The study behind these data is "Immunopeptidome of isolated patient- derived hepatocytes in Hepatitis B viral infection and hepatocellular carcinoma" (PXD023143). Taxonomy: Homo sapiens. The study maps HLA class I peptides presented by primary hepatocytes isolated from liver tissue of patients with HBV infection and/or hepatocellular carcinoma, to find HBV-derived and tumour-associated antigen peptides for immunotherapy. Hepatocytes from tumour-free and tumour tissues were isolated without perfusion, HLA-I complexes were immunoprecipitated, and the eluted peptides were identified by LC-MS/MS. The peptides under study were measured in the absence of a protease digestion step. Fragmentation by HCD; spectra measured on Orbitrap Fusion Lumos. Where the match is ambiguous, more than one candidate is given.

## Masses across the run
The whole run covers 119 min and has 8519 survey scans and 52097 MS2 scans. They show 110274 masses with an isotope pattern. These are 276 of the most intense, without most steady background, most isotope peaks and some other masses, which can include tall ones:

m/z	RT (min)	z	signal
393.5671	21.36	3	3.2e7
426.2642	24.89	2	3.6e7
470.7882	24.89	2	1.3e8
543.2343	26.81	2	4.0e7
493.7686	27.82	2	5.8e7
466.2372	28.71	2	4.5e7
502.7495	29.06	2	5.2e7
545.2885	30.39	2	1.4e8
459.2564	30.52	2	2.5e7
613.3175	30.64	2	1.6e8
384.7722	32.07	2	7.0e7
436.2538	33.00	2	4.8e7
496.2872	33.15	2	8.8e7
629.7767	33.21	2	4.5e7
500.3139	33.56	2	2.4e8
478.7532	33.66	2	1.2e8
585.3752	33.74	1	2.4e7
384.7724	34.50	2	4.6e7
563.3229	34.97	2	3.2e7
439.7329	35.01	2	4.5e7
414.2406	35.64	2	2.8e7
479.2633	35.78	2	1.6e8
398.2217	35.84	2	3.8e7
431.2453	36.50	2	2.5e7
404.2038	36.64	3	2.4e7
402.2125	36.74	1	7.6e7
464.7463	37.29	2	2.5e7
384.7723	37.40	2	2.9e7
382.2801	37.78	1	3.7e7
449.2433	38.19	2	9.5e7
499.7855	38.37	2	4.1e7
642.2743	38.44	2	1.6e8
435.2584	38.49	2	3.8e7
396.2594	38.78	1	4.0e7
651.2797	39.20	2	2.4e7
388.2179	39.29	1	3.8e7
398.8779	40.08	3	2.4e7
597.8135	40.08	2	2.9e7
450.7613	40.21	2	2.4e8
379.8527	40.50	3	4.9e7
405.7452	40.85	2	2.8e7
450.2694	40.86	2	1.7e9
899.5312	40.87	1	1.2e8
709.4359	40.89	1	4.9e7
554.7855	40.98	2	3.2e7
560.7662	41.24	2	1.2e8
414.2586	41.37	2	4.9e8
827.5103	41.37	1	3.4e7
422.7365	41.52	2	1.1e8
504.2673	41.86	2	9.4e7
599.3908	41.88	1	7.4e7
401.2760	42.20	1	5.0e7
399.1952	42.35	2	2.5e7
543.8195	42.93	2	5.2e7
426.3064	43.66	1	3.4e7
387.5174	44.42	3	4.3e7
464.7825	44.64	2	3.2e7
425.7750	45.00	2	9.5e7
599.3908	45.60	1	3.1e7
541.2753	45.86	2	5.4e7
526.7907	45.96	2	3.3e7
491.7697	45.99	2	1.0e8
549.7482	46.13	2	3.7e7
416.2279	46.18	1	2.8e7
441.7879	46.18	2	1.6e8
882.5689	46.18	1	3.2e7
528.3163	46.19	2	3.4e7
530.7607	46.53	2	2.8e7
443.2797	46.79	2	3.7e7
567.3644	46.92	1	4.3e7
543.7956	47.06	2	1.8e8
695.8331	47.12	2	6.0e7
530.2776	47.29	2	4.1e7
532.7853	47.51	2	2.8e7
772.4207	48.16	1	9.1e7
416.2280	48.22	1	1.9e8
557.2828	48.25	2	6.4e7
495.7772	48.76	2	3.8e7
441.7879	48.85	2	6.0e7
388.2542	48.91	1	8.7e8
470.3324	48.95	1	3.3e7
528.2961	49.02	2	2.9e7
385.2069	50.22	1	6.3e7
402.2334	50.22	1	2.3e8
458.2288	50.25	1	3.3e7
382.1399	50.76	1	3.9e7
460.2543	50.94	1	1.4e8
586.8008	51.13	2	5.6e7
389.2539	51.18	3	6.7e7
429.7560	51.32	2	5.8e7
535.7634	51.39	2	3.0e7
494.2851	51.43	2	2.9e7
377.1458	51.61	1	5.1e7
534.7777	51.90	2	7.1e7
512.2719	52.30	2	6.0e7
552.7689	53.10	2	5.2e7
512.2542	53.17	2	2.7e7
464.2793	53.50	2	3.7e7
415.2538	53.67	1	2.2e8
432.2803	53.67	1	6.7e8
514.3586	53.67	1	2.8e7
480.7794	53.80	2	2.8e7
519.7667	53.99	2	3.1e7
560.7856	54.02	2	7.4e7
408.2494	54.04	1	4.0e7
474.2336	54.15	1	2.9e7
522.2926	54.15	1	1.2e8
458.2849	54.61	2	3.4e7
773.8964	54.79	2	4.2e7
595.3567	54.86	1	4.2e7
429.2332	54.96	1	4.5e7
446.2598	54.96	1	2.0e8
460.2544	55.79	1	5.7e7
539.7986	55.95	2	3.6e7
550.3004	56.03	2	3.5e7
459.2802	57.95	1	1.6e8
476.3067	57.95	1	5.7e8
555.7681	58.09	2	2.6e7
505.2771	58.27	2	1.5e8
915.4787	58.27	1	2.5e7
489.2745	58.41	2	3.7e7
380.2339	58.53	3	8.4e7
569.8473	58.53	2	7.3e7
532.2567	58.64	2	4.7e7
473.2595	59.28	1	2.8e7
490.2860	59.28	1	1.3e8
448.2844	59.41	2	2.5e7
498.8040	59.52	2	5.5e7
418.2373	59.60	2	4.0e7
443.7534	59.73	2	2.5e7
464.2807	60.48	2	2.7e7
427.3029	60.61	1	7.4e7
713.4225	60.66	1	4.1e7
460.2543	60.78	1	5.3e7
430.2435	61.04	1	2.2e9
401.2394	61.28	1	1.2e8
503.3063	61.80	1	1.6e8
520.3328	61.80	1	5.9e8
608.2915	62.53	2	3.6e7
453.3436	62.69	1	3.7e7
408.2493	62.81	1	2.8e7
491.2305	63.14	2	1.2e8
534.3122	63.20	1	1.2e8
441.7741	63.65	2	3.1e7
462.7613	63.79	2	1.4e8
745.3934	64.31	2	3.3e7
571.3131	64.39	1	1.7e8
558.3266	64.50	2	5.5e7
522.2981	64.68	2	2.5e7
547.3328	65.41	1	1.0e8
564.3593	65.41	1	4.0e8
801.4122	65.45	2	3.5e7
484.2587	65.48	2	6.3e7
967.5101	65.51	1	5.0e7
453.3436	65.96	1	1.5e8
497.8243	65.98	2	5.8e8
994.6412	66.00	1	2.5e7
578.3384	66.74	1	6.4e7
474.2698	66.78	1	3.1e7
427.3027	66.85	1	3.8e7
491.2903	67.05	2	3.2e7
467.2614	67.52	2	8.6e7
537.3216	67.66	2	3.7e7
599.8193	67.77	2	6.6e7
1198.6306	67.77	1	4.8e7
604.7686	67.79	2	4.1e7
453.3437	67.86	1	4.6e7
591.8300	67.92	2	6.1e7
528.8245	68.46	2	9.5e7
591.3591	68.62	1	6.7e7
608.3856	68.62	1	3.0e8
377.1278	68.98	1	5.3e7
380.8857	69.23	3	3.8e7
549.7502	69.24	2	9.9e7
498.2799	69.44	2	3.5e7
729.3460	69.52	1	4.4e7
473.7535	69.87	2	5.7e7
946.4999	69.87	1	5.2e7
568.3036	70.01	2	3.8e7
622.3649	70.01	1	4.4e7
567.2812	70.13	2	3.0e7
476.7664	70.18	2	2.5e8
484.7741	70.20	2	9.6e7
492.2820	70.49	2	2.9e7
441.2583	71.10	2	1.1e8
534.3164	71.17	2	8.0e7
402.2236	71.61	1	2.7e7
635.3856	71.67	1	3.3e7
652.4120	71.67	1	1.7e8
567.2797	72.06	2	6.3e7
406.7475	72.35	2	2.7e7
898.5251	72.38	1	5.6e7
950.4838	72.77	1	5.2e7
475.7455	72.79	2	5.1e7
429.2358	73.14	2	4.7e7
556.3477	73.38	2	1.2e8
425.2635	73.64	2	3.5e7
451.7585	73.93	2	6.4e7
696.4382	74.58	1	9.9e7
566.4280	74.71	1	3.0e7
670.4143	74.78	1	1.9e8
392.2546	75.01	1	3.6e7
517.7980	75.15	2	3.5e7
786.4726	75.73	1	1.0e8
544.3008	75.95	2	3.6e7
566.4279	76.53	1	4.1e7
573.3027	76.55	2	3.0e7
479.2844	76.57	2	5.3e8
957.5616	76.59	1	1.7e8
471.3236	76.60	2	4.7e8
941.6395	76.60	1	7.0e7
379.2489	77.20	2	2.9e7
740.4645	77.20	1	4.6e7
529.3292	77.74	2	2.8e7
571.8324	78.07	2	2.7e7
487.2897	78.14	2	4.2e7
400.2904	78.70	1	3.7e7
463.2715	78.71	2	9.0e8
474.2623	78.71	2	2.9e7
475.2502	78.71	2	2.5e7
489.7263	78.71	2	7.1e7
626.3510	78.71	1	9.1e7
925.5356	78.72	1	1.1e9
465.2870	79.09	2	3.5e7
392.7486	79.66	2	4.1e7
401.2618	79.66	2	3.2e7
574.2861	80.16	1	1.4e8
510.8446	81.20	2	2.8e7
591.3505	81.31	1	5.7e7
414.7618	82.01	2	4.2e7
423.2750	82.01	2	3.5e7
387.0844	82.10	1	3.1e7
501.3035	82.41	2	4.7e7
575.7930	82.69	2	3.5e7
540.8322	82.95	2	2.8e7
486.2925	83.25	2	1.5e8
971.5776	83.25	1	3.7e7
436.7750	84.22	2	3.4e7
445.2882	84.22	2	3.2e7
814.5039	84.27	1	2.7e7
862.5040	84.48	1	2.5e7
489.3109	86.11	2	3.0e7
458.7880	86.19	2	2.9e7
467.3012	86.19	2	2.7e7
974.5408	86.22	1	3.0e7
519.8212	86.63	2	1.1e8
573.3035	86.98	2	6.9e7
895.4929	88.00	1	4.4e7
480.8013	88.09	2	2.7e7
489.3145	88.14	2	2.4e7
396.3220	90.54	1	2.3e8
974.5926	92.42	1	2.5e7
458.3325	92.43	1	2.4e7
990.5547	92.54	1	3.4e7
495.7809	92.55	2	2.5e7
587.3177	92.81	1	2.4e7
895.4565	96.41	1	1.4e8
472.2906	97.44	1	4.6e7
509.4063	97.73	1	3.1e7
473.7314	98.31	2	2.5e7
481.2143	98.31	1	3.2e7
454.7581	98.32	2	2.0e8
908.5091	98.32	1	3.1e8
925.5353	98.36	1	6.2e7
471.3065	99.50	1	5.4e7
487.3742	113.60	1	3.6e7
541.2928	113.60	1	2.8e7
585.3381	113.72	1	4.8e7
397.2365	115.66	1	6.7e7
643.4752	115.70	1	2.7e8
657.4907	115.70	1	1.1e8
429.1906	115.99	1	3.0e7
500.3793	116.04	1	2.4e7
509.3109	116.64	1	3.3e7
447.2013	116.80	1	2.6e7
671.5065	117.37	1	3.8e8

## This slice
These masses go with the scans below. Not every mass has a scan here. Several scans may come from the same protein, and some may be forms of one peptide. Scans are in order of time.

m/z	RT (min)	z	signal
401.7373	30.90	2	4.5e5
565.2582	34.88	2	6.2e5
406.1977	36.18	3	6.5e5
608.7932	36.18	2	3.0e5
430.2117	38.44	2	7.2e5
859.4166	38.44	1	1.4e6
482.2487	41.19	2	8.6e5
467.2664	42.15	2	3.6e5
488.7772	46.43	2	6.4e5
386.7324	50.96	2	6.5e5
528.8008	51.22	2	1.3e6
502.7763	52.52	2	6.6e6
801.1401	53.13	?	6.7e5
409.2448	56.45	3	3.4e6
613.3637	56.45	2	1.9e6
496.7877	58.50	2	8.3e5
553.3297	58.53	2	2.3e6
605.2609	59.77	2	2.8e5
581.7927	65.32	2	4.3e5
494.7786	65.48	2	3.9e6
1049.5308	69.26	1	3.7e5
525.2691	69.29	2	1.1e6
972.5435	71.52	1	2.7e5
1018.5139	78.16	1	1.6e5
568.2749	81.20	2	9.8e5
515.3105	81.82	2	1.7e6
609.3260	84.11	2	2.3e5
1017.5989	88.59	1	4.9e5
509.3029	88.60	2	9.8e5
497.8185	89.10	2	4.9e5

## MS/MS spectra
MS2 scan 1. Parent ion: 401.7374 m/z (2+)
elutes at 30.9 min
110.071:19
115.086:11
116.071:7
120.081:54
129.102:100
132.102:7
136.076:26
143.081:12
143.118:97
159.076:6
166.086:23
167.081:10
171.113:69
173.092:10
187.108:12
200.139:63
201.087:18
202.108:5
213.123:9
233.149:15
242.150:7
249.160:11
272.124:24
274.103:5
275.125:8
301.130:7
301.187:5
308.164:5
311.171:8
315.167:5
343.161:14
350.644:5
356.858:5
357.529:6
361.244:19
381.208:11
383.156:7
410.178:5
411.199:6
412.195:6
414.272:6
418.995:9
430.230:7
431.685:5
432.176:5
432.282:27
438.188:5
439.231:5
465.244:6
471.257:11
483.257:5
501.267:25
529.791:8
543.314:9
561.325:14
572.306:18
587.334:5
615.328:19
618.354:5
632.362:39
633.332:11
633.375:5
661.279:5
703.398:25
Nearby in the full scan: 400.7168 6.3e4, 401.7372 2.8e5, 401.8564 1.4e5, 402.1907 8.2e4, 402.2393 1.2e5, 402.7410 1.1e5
Fragment assignments: y1 at 132.102; a2 at 143.118; b2 at 171.113; y2 at 233.149; b3 at 242.150; AAE internal at 272.124; AKT internal at 301.187; AAEA internal at 343.161; y3 at 361.244; y4-H2O at 414.272; EAKT internal at 430.230; y4 at 432.282; y5-H2O at 543.314; y5 at 561.325; y6 at 632.362; y7 at 703.398
Assignment: VAAEAKTI 99%
From: Rapamycin-insensitive companion of mTOR (RICTOR, Q6R327)

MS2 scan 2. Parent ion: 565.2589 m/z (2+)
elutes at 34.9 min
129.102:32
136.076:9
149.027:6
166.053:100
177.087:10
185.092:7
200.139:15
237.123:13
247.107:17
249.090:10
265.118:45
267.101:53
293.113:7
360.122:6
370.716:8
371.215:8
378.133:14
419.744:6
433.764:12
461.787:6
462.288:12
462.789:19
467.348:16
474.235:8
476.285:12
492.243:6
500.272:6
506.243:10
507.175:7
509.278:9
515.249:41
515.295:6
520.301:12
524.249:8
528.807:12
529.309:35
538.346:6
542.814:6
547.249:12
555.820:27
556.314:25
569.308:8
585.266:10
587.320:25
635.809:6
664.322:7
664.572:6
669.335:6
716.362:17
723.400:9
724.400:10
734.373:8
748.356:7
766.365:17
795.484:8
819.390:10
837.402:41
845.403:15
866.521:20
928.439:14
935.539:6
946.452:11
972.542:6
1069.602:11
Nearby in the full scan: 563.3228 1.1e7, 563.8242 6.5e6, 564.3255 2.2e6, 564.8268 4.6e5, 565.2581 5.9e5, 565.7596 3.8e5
Fragment assignments: imm Y at 136.076; y1 at 166.053; AK internal at 200.139; y2-H2O at 249.090; a2 at 265.118; y2 at 267.101; b2 at 293.113; y3-H2O at 378.133; b4-H2O at 474.235; YAKI internal at 476.285; b4 at 492.243; KIEE internal at 500.272; y4-H2O at 507.175; b5-H2O at 587.320; b6-H2O at 716.362; b6 at 734.373; y6-H2O at 748.356; y6 at 766.365; y7-H2O at 819.390; y7 at 837.402; b7-H2O at 845.403; b8-H2O at 946.452
Assignment: EYAKIEETM[Oxidation] 99%
From: Calcium-dependent secretion activator 2 (CADPS2, Q86UW7)

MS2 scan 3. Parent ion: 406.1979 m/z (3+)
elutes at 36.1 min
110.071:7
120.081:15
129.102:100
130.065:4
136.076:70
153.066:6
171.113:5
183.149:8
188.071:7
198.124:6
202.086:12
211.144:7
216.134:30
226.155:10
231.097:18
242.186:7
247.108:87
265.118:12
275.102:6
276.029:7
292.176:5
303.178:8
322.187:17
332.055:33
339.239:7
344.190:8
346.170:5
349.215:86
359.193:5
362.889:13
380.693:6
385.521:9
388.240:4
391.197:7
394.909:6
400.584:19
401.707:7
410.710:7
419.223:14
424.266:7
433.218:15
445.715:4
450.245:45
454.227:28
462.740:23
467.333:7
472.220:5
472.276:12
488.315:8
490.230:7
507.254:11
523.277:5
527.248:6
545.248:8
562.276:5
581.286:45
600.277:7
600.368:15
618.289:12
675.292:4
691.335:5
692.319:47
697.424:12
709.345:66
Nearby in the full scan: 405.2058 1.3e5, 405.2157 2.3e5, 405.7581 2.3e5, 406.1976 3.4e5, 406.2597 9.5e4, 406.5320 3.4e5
Fragment assignments: imm F at 120.081; imm Y at 136.076; a2 at 265.118; b2-H2O at 275.102; y2 at 322.187; SKQ internal at 344.190; y6-NH3(2+) at 410.710; y6(2+) at 419.223; y3-NH3 at 433.218; y3 at 450.245; y7-NH3(2+) at 454.227; y7(2+) at 462.740; b4-H2O at 490.230; YSKQ internal at 507.254; y4 at 581.286; b5-H2O at 618.289; y5-NH3 at 692.319; y5 at 709.345
Assignment: EYSKQMQRF 99%
From: Histone deacetylase 1 (HDAC1, Q13547) (or a close relative)

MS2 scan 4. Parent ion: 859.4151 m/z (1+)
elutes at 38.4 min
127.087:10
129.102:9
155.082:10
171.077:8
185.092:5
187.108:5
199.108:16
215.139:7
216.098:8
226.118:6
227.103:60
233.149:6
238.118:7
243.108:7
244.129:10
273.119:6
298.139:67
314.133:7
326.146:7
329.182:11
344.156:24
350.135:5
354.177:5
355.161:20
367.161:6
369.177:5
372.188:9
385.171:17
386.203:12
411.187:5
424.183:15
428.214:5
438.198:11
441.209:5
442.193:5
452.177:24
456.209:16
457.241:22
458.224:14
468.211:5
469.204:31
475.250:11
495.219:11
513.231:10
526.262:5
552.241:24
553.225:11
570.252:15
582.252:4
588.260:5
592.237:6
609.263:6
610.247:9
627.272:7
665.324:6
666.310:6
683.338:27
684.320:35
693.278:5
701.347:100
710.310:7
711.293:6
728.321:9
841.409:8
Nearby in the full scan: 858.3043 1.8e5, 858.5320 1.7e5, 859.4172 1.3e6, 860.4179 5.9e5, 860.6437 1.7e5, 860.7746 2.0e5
Fragment assignments: SP internal at 185.092; PE-CO internal at 199.108; y2-H2O at 215.139; NT internal at 216.098; PE internal at 227.103; y2 at 233.149; AGN internal at 243.108; GNT internal at 273.119; PEA internal at 298.139; SPE internal at 314.133; y3-H2O at 329.182; AGNT internal at 344.156; PEAG internal at 355.161; b4-H2O at 367.161; b4 at 385.171; y4-H2O at 386.203; a5 at 428.214; b5-H2O at 438.198; b5 at 456.209; y5-H2O at 457.241; y5-NH3 at 458.224; PEAGN internal at 469.204; y5 at 475.250; b6-H2O at 495.219; b6 at 513.231; PEAGNT internal at 570.252; b7-H2O at 609.263; b7-NH3 at 610.247; b7 at 627.272; y7-H2O at 683.338; y7-NH3 at 684.320; y7 at 701.347; b8-H2O at 710.310; b8-NH3 at 711.293; b8 at 728.321; parent-H2O at 841.409
Assignment: ASPEAGNTL 98%
From: Anaphase-promoting complex subunit 2 (ANAPC2, Q9UJX6)

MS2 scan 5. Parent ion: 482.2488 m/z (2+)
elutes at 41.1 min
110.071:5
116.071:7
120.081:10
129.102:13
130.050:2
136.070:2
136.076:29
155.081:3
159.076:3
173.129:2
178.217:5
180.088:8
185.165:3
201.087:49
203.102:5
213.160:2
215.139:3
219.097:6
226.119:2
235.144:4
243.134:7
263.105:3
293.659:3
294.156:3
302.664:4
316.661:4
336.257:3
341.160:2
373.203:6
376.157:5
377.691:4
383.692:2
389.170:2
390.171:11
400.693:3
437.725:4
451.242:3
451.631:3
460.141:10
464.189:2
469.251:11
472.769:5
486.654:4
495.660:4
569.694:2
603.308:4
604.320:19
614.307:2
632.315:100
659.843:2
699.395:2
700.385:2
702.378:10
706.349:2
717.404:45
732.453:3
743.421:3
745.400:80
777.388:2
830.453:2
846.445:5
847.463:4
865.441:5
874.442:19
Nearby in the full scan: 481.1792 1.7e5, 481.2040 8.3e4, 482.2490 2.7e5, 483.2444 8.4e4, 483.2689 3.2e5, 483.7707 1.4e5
Fragment assignments: imm Y at 136.076; y2-H2O at 201.087; LE-CO internal at 215.139; y2 at 219.097; PAG internal at 226.119; LE internal at 243.134; b6(2+) at 316.661; b7(2+) at 373.203; b8(2+) at 437.725; b5-H2O at 451.242; b5 at 469.251; a6 at 604.320; b6-H2O at 614.307; b6 at 632.315; a7 at 717.404; b7 at 745.400; a8 at 846.445; b8 at 874.442
Assignment: RPAGSYLEA 99%
From: Calcium/calmodulin-dependent protein kinase kinase 1 (CAMKK1, Q8N5S9)

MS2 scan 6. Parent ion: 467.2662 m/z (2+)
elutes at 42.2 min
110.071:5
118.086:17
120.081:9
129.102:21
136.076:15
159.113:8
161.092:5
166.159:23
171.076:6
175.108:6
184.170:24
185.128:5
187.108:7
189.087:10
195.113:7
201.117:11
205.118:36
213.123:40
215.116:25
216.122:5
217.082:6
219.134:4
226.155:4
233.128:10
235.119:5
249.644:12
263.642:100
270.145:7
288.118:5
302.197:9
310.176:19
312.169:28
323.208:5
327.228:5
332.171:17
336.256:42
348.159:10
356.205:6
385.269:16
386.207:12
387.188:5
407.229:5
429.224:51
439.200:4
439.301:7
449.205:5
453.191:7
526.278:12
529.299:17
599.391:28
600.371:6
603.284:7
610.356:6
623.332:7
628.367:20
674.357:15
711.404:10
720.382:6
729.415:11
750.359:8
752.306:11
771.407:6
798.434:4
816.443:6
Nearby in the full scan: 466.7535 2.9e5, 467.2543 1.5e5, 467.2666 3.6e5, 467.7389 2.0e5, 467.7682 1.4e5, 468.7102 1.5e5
Fragment assignments: y1 at 118.086; y2-H2O at 187.108; y2 at 205.118; b7-H2O(2+) at 356.205; b5 at 529.299; a6 at 600.371; b6-H2O at 610.356; b6 at 628.367; b7-H2O at 711.404; b7 at 729.415; b8-H2O at 798.434; b8 at 816.443
Assignment: KLSEAVTSV 98%
From: Threonine synthase-like 2 (THNSL2, Q86YJ6)

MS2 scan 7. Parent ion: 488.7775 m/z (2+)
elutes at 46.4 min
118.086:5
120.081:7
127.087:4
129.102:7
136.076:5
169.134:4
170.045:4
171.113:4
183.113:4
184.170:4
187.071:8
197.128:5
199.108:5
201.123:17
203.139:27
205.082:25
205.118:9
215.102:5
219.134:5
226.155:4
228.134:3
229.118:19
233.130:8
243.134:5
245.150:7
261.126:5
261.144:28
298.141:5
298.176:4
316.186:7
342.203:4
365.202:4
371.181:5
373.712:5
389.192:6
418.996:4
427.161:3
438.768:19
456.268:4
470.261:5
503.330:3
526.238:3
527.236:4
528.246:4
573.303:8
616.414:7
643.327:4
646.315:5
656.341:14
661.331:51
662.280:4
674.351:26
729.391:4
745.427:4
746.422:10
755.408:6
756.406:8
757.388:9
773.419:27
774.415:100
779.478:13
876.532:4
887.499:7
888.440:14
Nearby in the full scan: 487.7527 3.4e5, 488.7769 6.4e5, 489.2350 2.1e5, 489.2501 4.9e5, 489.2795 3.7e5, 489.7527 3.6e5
Fragment assignments: imm Y at 136.076; y2 at 203.139; b2 at 226.155; y5-NH3 at 470.261; PYTNGI internal at 646.315; b6 at 661.331; a7 at 746.422; b7-H2O at 756.406; b7-NH3 at 757.388; b7 at 774.415; b8 at 887.499
Assignment: KPYTNGIIA 95%
From: Glycerol-3-phosphate acyltransferase 4 (GPAT4, Q86UL3)
Likely also present: VPYLSRKL (2+, m/z 488.30): b2 at 197.128; y4 at 503.330; y5 at 616.414; y6 at 779.478; y7 at 876.532

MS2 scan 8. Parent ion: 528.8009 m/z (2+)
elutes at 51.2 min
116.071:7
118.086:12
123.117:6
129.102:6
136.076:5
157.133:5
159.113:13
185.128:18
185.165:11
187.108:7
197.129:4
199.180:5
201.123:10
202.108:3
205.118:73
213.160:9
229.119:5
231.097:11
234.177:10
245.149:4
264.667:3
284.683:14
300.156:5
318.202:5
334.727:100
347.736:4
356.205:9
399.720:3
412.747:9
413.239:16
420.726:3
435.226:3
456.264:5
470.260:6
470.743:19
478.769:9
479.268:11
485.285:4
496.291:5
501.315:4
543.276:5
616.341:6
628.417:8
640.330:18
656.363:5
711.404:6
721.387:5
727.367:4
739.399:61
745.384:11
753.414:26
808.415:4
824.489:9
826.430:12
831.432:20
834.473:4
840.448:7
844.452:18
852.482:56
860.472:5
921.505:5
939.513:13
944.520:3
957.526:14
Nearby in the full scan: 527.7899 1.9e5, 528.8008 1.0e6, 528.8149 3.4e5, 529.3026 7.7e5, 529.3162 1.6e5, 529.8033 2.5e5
Fragment assignments: y1 at 118.086; y2-H2O at 187.108; b2 at 197.129; y2 at 205.118; y3 at 318.202; b9(2+) at 470.260; y9(2+) at 479.268; b6 at 640.330; a7 at 711.404; b7-H2O at 721.387; b7 at 739.399; a8 at 824.489; b8-H2O at 834.473; b8 at 852.482; y8 at 860.472; b9-H2O at 921.505; b9 at 939.513; y9 at 957.526
Assignment: VPKEEGVISV 99%
From: WD repeat and FYVE domain-containing protein 2 (WDFY2, Q96P53)

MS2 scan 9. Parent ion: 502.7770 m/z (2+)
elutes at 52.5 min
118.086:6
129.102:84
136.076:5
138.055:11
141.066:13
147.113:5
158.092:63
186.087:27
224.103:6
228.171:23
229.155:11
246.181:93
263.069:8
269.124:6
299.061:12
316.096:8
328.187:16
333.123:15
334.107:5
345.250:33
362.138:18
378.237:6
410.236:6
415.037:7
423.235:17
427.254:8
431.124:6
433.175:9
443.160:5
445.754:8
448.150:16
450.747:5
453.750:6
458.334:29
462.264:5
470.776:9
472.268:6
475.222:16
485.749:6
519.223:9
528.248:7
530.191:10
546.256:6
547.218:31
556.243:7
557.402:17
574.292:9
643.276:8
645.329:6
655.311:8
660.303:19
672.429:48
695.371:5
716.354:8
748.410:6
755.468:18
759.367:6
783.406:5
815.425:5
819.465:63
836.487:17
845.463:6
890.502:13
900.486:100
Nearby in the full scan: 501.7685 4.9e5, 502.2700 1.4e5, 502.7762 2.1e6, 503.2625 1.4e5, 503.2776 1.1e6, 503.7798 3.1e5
Fragment assignments: y1 at 118.086; a2 at 158.092; b2 at 186.087; y2-H2O at 228.171; y2-NH3 at 229.155; y2 at 246.181; M[Oxidation]D internal at 263.069; b3-CH4SO at 269.124; b3-NH3 at 316.096; DVI internal at 328.187; b3 at 333.123; AM[Oxidation]D internal at 334.107; y3 at 345.250; M[Oxidation]DV internal at 362.138; y7-CH4SO(2+) at 378.237; y7(2+) at 410.236; DVIV internal at 427.254; b4-NH3 at 431.124; AM[Oxidation]DV internal at 433.175; y8(2+) at 445.754; b4 at 448.150; y4 at 458.334; parent-CH4SO(2+) at 470.776; M[Oxidation]DVI internal at 475.222; a5 at 519.223; b5-NH3 at 530.191; b5 at 547.218; y5 at 557.402; b6-NH3 at 643.276; b6 at 660.303; y6 at 672.429; b7-CH4SO at 695.371; y7-CH4SO at 755.468; b7 at 759.367; y7 at 819.465; y8 at 890.502
Assignment: NAM[Oxidation]DVIVKV 99%
From: Deoxyribonuclease gamma (DNASE1L3, Q13609)

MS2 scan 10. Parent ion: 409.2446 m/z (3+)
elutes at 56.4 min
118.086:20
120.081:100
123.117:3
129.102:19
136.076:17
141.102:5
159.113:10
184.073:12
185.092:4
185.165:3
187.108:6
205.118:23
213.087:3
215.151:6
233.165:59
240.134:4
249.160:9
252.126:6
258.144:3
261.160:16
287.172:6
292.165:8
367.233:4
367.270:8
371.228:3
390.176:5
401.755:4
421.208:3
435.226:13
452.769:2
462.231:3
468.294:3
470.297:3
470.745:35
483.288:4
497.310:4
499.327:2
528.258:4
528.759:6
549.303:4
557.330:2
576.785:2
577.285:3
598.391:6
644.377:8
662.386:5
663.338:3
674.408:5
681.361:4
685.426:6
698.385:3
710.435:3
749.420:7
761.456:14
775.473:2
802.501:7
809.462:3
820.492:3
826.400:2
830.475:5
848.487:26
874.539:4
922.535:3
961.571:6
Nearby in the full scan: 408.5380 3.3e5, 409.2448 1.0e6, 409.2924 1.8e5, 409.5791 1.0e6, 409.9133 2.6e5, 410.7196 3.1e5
Fragment assignments: y1 at 118.086; imm F at 120.081; imm Y at 136.076; y2-H2O at 187.108; y2 at 205.118; a2 at 233.165; KE-H2O internal at 240.134; KE internal at 258.144; b2 at 261.160; YK internal at 292.165; EKL internal at 371.228; y7(2+) at 401.755; YKE internal at 421.208; b7-H2O(2+) at 452.769; EKLV internal at 470.297; y8(2+) at 483.288; KEKL internal at 499.327; YKEK internal at 549.303; y6 at 674.408; b5 at 681.361; y7 at 802.501; b6 at 809.462; b7 at 922.535
Assignment: FLYKEKLVSV 99%
From: Deoxyribonuclease gamma (DNASE1L3, Q13609)

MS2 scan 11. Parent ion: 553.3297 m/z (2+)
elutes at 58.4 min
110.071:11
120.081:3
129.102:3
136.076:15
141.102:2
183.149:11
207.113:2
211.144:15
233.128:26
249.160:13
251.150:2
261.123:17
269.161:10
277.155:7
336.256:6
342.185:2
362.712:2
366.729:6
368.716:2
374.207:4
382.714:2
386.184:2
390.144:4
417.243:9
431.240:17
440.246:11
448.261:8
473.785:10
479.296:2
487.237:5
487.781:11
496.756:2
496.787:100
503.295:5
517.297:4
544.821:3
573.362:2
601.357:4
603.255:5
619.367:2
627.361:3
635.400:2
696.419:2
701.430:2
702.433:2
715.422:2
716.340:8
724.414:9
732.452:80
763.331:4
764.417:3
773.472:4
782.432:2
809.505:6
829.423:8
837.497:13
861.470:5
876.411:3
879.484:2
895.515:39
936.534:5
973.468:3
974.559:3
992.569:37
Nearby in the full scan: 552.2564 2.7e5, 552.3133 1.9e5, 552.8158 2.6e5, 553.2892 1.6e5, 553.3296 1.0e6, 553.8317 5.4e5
Fragment assignments: imm H at 110.071; imm Y at 136.076; a2 at 183.149; b2 at 211.144; PY-CO internal at 233.128; y2-H2O at 251.150; PY internal at 261.123; y2 at 269.161; b6(2+) at 362.712; y6(2+) at 366.729; b3 at 374.207; y7(2+) at 448.261; y4 at 479.296; b8(2+) at 487.781; y8(2+) at 496.787; parent-NH3(2+) at 544.821; PRPIH internal at 601.357; b5 at 627.361; y5 at 635.400; a6 at 696.419; y6-NH3 at 715.422; b6 at 724.414; y6 at 732.452; a7 at 809.505; b7 at 837.497; y7 at 895.515; b8 at 974.559; y8 at 992.569
Assignment: IPYPRPIHL 99%
From: LYR motif-containing protein 1 (LYRM1, O43325)
Likely also present: IYIINVHSM[Oxidation] (2+, m/z 553.29): b2 at 277.155; y3 at 390.144; y5 at 603.255; y6 at 716.340; y7 at 829.423

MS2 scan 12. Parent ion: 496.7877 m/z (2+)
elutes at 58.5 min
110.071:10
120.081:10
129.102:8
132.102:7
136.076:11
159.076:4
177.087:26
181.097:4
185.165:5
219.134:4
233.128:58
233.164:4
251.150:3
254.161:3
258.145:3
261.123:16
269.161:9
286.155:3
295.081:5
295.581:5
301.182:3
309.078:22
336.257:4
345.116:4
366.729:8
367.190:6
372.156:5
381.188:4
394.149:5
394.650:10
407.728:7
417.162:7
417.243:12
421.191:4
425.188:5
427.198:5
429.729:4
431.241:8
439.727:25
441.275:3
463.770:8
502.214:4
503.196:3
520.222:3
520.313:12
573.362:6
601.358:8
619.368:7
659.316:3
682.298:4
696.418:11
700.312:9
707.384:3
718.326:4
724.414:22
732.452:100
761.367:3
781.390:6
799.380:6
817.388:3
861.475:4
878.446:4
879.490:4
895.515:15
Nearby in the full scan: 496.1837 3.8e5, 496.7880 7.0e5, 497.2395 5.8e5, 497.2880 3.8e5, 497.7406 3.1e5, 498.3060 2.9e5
Against scan 11, this peptide measures about 113.08 Da lighter. The peaks in common include that scan's y2, y6, y6(2+) and y7. Moved by the same mass, divided by the ion's charge: scan 11's b3 to 261.123 (b2 here), b7 to 724.414 (b6 here), b8 to 861.475 (b7 here), b8(2+) to 431.241 (b7(2+) here).
Fragment assignments: imm H at 110.071; y1 at 132.102; imm Y at 136.076; a2 at 233.128; y2-H2O at 251.150; PR internal at 254.161; b2 at 261.123; y2 at 269.161; y6(2+) at 366.729; b7(2+) at 431.241; PRPIH internal at 601.358; a6 at 696.418; b6-NH3 at 707.384; b6 at 724.414; y6 at 732.452; b7 at 861.475; y7 at 895.515
Assignment: PYPRPIHL 98%
From: LYR motif-containing protein 1 (LYRM1, O43325)

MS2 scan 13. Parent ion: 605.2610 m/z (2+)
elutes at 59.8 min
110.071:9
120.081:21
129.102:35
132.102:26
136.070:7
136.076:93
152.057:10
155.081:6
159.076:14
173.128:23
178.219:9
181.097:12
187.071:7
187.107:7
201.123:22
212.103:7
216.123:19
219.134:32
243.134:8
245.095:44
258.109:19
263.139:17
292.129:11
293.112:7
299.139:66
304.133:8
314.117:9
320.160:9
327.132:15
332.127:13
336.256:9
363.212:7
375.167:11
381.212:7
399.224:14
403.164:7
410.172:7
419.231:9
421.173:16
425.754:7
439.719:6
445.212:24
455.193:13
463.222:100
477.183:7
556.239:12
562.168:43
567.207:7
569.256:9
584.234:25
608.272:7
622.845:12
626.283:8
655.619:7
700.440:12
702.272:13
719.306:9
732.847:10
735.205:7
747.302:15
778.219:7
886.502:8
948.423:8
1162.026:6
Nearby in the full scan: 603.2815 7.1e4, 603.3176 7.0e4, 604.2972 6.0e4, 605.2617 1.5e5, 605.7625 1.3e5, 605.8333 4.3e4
Fragment assignments: y1 at 132.102; imm Y at 136.076; y2-H2O at 201.123; y2 at 219.134; PM[Oxidation] internal at 245.095; QE internal at 258.109; YQ internal at 292.129; EY internal at 293.112; a2 at 299.139; PM[Oxidation]S-H2O internal at 314.117; b2 at 327.132; PM[Oxidation]S internal at 332.127; y4-CH4SO at 399.224; YQE-H2O internal at 403.164; YQE internal at 421.173; y4-H2O at 445.212; b3 at 455.193; y4 at 463.222; a4 at 556.239; b4-NH3 at 567.207; b4 at 584.234; y5-H2O at 608.272; y5 at 626.283; a5 at 719.306; b5 at 747.302
Assignment: YYQEYPM[Oxidation]SI 99%
From: Sodium-dependent multivitamin transporter (SLC5A6, Q9Y289)

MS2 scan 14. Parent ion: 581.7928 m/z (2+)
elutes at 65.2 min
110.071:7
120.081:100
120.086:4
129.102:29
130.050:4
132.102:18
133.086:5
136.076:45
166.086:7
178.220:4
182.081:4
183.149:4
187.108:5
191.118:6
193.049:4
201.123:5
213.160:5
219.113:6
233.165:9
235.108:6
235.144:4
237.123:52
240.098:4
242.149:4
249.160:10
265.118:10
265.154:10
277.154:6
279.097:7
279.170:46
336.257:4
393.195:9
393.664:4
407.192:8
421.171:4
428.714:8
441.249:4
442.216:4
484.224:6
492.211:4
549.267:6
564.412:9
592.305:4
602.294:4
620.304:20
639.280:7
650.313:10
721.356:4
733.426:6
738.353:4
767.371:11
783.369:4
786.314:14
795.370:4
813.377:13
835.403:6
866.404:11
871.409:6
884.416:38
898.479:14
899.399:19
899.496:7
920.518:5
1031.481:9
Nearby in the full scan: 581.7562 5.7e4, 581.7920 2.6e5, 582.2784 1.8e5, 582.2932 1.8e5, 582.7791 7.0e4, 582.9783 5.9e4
Fragment assignments: imm F at 120.081; y1 at 132.102; imm Y at 136.076; AF-CO internal at 191.118; AF internal at 219.113; YA internal at 235.108; a2 at 237.123; b2 at 265.118; y2 at 279.170; b6(2+) at 407.192; EQY internal at 421.171; EQYA internal at 492.211; YKEQ internal at 549.267; b5 at 650.313; b6-H2O at 795.370; b6 at 813.377; b7-H2O at 866.404; b7 at 884.416; b8 at 1031.481
Assignment: TYKEQYAFL 99%
From: Deoxyribonuclease gamma (DNASE1L3, Q13609)

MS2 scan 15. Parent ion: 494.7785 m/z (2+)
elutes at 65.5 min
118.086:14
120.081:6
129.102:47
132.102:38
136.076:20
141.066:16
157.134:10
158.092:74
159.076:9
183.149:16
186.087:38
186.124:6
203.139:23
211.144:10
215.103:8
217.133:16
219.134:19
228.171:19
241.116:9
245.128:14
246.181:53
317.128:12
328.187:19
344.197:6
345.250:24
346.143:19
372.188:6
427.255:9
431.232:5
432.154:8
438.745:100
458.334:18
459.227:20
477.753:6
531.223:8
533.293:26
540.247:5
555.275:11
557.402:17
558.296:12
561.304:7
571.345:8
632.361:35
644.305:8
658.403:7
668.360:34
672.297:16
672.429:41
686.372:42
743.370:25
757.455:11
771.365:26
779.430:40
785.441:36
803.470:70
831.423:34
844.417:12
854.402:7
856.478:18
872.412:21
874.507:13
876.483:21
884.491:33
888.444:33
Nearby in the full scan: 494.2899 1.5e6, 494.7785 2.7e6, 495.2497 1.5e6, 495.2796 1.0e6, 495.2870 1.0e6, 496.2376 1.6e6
Against scan 9, the neutral mass is about 16.00 Da lighter. The peaks in common include scan 9's b2, y1, y2, y3, y4, y5 and y6. Moved by the same mass: scan 9's b3 to 317.128, b4 to 432.154, b5 to 531.223, b6 to 644.305, b7 to 743.370.
Fragment assignments: y1 at 118.086; a2 at 158.092; b2 at 186.087; y2-H2O at 228.171; y2 at 246.181; b3 at 317.128; DVI internal at 328.187; y3 at 345.250; MDV internal at 346.143; DVIV internal at 427.255; b4 at 432.154; y4 at 458.334; MDVI internal at 459.227; b5 at 531.223; y5 at 557.402; b6 at 644.305; y6 at 672.429; b7 at 743.370; y7 at 803.470; y8 at 874.507
Assignment: NAMDVIVKV 99%
From: Deoxyribonuclease gamma (DNASE1L3, Q13609)
Likely also present: LPFVGKESI (2+, m/z 495.29): y1 at 132.102; b2 at 211.144; y2 at 219.134; y5 at 533.293; y6 at 632.361; y7 at 779.430; y8 at 876.483

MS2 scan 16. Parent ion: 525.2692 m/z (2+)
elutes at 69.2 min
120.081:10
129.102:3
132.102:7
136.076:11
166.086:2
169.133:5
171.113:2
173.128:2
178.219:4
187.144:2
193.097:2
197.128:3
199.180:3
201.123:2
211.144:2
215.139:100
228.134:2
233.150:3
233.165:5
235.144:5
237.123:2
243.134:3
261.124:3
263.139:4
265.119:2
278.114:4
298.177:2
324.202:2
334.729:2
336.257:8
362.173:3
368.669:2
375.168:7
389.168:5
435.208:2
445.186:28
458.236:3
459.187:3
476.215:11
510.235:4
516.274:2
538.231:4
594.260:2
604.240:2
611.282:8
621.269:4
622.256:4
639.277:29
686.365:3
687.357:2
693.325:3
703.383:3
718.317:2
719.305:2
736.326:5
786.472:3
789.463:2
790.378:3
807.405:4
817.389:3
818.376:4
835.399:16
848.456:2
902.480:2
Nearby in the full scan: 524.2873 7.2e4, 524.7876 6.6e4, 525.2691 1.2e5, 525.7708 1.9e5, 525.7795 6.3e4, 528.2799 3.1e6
Fragment assignments: imm Y at 136.076; a2 at 171.113; y2-H2O at 197.128; y2 at 215.139; PY internal at 261.124; YN internal at 278.114; b3 at 362.173; PYN internal at 375.168; b4-NH3 at 459.187; b4 at 476.215; PYNY internal at 538.231; a5 at 611.282; b5-H2O at 621.269; b5-NH3 at 622.256; b5 at 639.277; b6-H2O at 718.317; b6-NH3 at 719.305; b6 at 736.326; a7 at 807.405; b7-H2O at 817.389; b7-NH3 at 818.376; b7 at 835.399
Assignment: TPYNYPVPV 98%
From: NADH dehydrogenase [ubiquinone] 1 alpha subcomplex subunit 3 (NDUFA3, O95167)

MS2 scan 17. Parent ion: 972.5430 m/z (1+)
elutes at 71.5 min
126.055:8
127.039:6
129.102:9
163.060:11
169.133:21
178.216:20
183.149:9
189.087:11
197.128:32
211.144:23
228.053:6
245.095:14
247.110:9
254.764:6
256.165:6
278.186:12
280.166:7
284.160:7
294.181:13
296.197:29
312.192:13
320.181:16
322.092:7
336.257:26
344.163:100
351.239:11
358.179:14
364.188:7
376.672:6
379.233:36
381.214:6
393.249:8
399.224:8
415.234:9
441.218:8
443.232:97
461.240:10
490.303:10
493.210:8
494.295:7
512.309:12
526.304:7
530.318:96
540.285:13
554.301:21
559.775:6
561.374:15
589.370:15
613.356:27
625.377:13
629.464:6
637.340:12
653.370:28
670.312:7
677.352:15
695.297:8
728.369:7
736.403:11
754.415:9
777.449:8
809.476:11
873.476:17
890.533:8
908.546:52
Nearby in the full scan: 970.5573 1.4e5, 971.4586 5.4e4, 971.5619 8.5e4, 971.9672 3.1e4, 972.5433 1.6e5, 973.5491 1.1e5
Fragment assignments: a2 at 169.133; b2 at 197.128; PLT-H2O internal at 294.181; b3 at 296.197; PLT internal at 312.192; y3 at 320.181; PVM[Oxidation] internal at 344.163; M[Oxidation]PL internal at 358.179; b4-CH4SO at 379.233; PLTS internal at 399.224; a4 at 415.234; PVM[Oxidation]P internal at 441.218; b4 at 443.232; y5-H2O at 512.309; y5 at 530.318; b5 at 540.285; PVM[Oxidation]PL internal at 554.301; b6-CH4SO at 589.370; y6-CH4SO at 613.356; a6 at 625.377; b6 at 653.370; y6 at 677.352; b7-H2O at 736.403; b7 at 754.415; b8-CH4SO at 777.449; y8-CH4SO at 809.476; y8 at 873.476; parent-CH4SO at 908.546
Assignment: VPVM[Oxidation]PLTSI 99%
From: Zinc finger CCCH domain-containing protein 7A (ZC3H7A, Q8IWR0)

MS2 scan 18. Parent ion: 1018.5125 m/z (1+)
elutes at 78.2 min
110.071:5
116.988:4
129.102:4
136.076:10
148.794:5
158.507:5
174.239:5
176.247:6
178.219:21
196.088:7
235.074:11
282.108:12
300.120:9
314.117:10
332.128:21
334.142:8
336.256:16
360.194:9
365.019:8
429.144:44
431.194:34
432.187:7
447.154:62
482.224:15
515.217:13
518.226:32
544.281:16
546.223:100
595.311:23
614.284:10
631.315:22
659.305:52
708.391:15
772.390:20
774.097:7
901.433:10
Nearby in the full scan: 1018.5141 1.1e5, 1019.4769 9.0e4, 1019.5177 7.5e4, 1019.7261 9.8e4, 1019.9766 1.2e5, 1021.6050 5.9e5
Fragment assignments: SM[Oxidation] internal at 235.074; b3 at 300.120; PSM[Oxidation]-H2O internal at 314.117; PSM[Oxidation] internal at 332.128; SM[Oxidation]V internal at 334.142; M[Oxidation]VI internal at 360.194; b4-H2O at 429.144; PSM[Oxidation]V internal at 431.194; b4 at 447.154; b5-CH4SO at 482.224; a5 at 518.226; PSM[Oxidation]VI internal at 544.281; b5 at 546.223; b6-CH4SO at 595.311; a6 at 631.315; b6 at 659.305; b7-CH4SO at 708.391; b7 at 772.390; b8 at 901.433
Assignment: DPSM[Oxidation]VILEV 99%
From: Anaphase-promoting complex subunit 2 (ANAPC2, Q9UJX6)

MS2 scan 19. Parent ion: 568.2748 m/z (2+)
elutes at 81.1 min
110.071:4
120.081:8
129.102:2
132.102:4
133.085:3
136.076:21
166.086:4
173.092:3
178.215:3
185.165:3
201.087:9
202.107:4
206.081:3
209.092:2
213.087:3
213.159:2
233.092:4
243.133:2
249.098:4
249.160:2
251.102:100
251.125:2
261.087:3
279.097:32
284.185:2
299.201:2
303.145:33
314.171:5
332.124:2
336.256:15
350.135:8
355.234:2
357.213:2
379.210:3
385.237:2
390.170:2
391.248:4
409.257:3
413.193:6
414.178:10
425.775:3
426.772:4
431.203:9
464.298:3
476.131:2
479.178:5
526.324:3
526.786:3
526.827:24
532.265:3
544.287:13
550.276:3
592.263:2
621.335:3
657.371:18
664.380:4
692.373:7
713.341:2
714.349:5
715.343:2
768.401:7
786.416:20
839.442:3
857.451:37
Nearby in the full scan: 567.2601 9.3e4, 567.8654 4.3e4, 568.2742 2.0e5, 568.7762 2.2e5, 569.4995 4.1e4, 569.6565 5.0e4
Fragment assignments: imm H at 110.071; imm F at 120.081; imm Y at 136.076; y1 at 166.086; AE-CO internal at 173.092; AE internal at 201.087; EL internal at 243.133; a2 at 251.102; b2-H2O at 261.087; b2 at 279.097; y2 at 303.145; AEL internal at 314.171; b3-H2O at 332.124; b3 at 350.135; LLQ internal at 355.234; LQH internal at 379.210; y3-H2O at 413.193; y3-NH3 at 414.178; y3 at 431.203; b4 at 479.178; y4 at 544.287; b5 at 592.263; y5 at 657.371; y6-H2O at 768.401; y6 at 786.416; y7-H2O at 839.442; y7 at 857.451
Assignment: DYAELLQHF 99%
From: Protein VAC14 homolog (VAC14, Q08AM6)

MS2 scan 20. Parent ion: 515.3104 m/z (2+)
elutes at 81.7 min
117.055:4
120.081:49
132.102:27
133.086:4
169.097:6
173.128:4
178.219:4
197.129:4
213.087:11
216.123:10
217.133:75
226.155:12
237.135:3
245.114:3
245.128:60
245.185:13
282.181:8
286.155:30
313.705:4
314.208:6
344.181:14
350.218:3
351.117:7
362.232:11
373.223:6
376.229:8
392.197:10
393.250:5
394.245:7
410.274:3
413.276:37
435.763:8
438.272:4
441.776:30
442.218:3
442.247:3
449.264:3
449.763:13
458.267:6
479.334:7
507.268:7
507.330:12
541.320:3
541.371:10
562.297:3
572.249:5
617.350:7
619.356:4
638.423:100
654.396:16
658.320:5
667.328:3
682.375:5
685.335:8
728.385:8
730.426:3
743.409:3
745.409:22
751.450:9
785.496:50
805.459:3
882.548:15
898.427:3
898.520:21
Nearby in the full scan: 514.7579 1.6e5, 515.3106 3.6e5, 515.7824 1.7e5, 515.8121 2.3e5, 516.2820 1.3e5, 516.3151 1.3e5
Fragment assignments: imm F at 120.081; y1 at 132.102; PA internal at 169.097; a2 at 217.133; PK internal at 226.155; b2 at 245.128; y2 at 245.185; PAL internal at 282.181; FPK internal at 373.223; b3 at 392.197; y7(2+) at 393.250; PKPA internal at 394.245; KPAL internal at 410.274; y4 at 413.276; y8(2+) at 441.776; b8(2+) at 449.763; PKPAL internal at 507.330; y5 at 541.371; b5 at 617.350; y6 at 638.423; y7 at 785.496; y8 at 882.548; b8 at 898.520
Assignment: FPFPKPALI 99%
From: Zinc finger protein 662 (ZNF662, Q6ZS27) (or a close relative)

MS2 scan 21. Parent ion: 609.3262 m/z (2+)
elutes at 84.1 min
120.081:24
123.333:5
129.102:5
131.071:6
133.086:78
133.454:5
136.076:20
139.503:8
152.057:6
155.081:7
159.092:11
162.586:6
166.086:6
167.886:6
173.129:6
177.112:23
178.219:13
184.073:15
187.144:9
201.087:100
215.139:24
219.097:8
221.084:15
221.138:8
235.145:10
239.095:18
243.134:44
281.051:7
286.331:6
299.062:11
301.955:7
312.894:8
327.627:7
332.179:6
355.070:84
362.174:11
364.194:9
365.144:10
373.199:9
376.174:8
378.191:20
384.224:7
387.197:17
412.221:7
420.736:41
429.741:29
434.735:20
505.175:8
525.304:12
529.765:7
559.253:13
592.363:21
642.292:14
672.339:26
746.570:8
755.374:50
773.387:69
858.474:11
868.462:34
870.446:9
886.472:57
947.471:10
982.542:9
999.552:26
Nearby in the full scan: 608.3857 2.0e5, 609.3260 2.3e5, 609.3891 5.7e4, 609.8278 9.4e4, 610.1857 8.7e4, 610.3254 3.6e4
Fragment assignments: y2-H2O at 201.087; y2 at 219.097; y3 at 332.179; IM[Oxidation]T internal at 362.174; a4 at 384.224; b4 at 412.221; b5 at 525.304; PNSIM[Oxidation] internal at 559.253; b6 at 672.339; b7-H2O at 755.374; b7 at 773.387; a8 at 858.474; b8-H2O at 868.462; b8 at 886.472; b9 at 999.552
Assignment: IPNSIM[Oxidation]TILEA 99%
From: Symplekin (SYMPK, Q92797)

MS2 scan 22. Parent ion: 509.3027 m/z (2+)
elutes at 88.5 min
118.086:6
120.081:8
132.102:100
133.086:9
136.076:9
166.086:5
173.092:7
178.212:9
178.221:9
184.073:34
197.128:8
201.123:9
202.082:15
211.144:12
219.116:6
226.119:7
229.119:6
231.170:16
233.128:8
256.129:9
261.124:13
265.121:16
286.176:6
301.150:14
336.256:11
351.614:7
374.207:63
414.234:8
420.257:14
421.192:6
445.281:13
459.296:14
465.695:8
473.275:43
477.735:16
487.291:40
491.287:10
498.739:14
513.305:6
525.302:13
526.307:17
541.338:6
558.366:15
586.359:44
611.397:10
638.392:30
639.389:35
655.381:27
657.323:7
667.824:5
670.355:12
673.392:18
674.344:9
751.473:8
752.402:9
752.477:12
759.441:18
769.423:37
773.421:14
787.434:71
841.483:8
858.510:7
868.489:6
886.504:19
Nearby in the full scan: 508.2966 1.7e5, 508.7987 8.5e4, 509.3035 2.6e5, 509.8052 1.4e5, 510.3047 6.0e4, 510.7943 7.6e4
Fragment assignments: y1 at 132.102; imm Y at 136.076; SN-H2O internal at 184.073; SN internal at 202.082; b2 at 211.144; y2 at 231.170; PY-CO internal at 233.128; PY internal at 261.124; VSN internal at 301.150; b3 at 374.207; y4-H2O at 414.234; a4 at 459.296; PYLV internal at 473.275; b4 at 487.291; y5-H2O at 513.305; a5 at 558.366; b5 at 586.359; b6-H2O at 655.381; b6 at 673.392; a7 at 759.441; b7-H2O at 769.423; b7 at 787.434; a8 at 858.510; b8-H2O at 868.489; b8 at 886.504
Assignment: LPYLVSNVI 95%
From: 26S proteasome regulatory subunit 6A (PSMC3, P17980)

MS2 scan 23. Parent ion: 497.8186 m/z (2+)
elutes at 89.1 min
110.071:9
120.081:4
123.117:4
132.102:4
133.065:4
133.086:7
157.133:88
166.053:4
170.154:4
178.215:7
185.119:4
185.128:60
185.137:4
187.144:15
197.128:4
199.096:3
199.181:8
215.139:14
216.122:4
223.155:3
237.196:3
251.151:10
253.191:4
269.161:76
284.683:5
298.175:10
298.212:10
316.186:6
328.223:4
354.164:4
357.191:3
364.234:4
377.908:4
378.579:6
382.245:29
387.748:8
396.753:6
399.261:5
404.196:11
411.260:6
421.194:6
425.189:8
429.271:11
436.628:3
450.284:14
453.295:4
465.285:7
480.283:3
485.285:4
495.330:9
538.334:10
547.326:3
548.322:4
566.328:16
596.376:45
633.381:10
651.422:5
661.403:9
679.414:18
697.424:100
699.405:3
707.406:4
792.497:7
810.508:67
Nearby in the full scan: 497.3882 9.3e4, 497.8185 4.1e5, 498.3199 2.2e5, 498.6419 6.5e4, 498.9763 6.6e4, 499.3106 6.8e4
Fragment assignments: imm H at 110.071; y1 at 132.102; a2 at 157.133; b2 at 185.128; IT-CO internal at 187.144; IT-H2O internal at 197.128; IT internal at 215.139; y2-H2O at 251.151; y2 at 269.161; ITT-H2O internal at 298.175; b3 at 298.212; ITT internal at 316.186; LIT internal at 328.223; y3-H2O at 364.234; y3 at 382.245; y7-H2O(2+) at 396.753; b4 at 399.261; LITT internal at 429.271; y8-H2O(2+) at 453.295; TILH internal at 465.285; y4 at 495.330; y5 at 596.376; y6-H2O at 679.414; y6 at 697.424; y7-H2O at 792.497; y7 at 810.508
Assignment: ALITTILHL 60%; alternatively AILTTLIHL 35%
Mass alone cannot separate the I and L versions.
From: Rapamycin-insensitive companion of mTOR (RICTOR, Q6R327) (or a close relative)

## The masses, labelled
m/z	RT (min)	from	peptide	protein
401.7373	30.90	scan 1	VAAEAKTI	RICTOR
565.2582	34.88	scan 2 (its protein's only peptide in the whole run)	EYAKIEETM[Oxidation]	CADPS2 (rests on one peptide)
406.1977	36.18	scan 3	EYSKQMQRF	HDAC1 (or a close relative)
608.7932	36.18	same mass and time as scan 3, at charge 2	EYSKQMQRF	HDAC1 (or a close relative)
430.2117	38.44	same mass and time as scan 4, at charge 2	ASPEAGNTL	ANAPC2
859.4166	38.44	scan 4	ASPEAGNTL	ANAPC2
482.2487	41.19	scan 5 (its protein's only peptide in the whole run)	RPAGSYLEA	CAMKK1 (rests on one peptide)
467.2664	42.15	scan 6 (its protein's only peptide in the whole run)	KLSEAVTSV	THNSL2 (rests on one peptide)
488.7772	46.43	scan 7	KPYTNGIIA	GPAT4
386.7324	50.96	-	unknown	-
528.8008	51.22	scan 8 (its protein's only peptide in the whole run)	VPKEEGVISV	WDFY2 (rests on one peptide)
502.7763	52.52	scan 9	NAM[Oxidation]DVIVKV	DNASE1L3
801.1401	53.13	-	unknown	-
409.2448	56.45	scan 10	FLYKEKLVSV	DNASE1L3
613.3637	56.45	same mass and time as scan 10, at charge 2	FLYKEKLVSV	DNASE1L3
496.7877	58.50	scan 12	PYPRPIHL	LYRM1
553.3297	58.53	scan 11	IPYPRPIHL	LYRM1
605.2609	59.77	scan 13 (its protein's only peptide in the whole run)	YYQEYPM[Oxidation]SI	SLC5A6 (rests on one peptide)
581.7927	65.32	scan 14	TYKEQYAFL	DNASE1L3
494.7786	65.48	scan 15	NAMDVIVKV	DNASE1L3
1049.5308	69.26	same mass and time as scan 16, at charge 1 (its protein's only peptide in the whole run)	TPYNYPVPV	NDUFA3 (rests on one peptide)
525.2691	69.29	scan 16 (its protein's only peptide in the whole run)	TPYNYPVPV	NDUFA3 (rests on one peptide)
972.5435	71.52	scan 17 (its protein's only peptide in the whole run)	VPVM[Oxidation]PLTSI	ZC3H7A (rests on one peptide)
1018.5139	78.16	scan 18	DPSM[Oxidation]VILEV	ANAPC2
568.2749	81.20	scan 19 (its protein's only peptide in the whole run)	DYAELLQHF	VAC14 (rests on one peptide)
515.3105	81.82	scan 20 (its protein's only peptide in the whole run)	FPFPKPALI	ZNF662 (or a close relative) (rests on one peptide)
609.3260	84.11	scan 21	IPNSIM[Oxidation]TILEA	SYMPK
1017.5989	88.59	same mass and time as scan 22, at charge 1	LPYLVSNVI	PSMC3
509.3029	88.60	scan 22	LPYLVSNVI	PSMC3
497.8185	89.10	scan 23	ALITTILHL (I or L uncertain)	RICTOR (or a close relative)

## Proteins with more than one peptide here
- Scans 1 and 23: 2 peptides of Rapamycin-insensitive companion of mTOR (RICTOR, Q6R327). These scans cover residues 226-234 and 369-376 of its 1708 residues. 1 of the peptides could also come from a close relative.
- Scans 4 and 18: 2 peptides of Anaphase-promoting complex subunit 2 (ANAPC2, Q9UJX6). These scans cover residues 313-321 and 411-419 of its 822 residues.
- Scans 9, 10, 14 and 15: 3 peptides of Deoxyribonuclease gamma (DNASE1L3, Q13609). These scans cover residues 40-48 and 97-113 of its 305 residues.
- Scans 11 and 12: 2 peptides of LYR motif-containing protein 1 (LYRM1, O43325). These scans cover residues 79-87 of its 122 residues.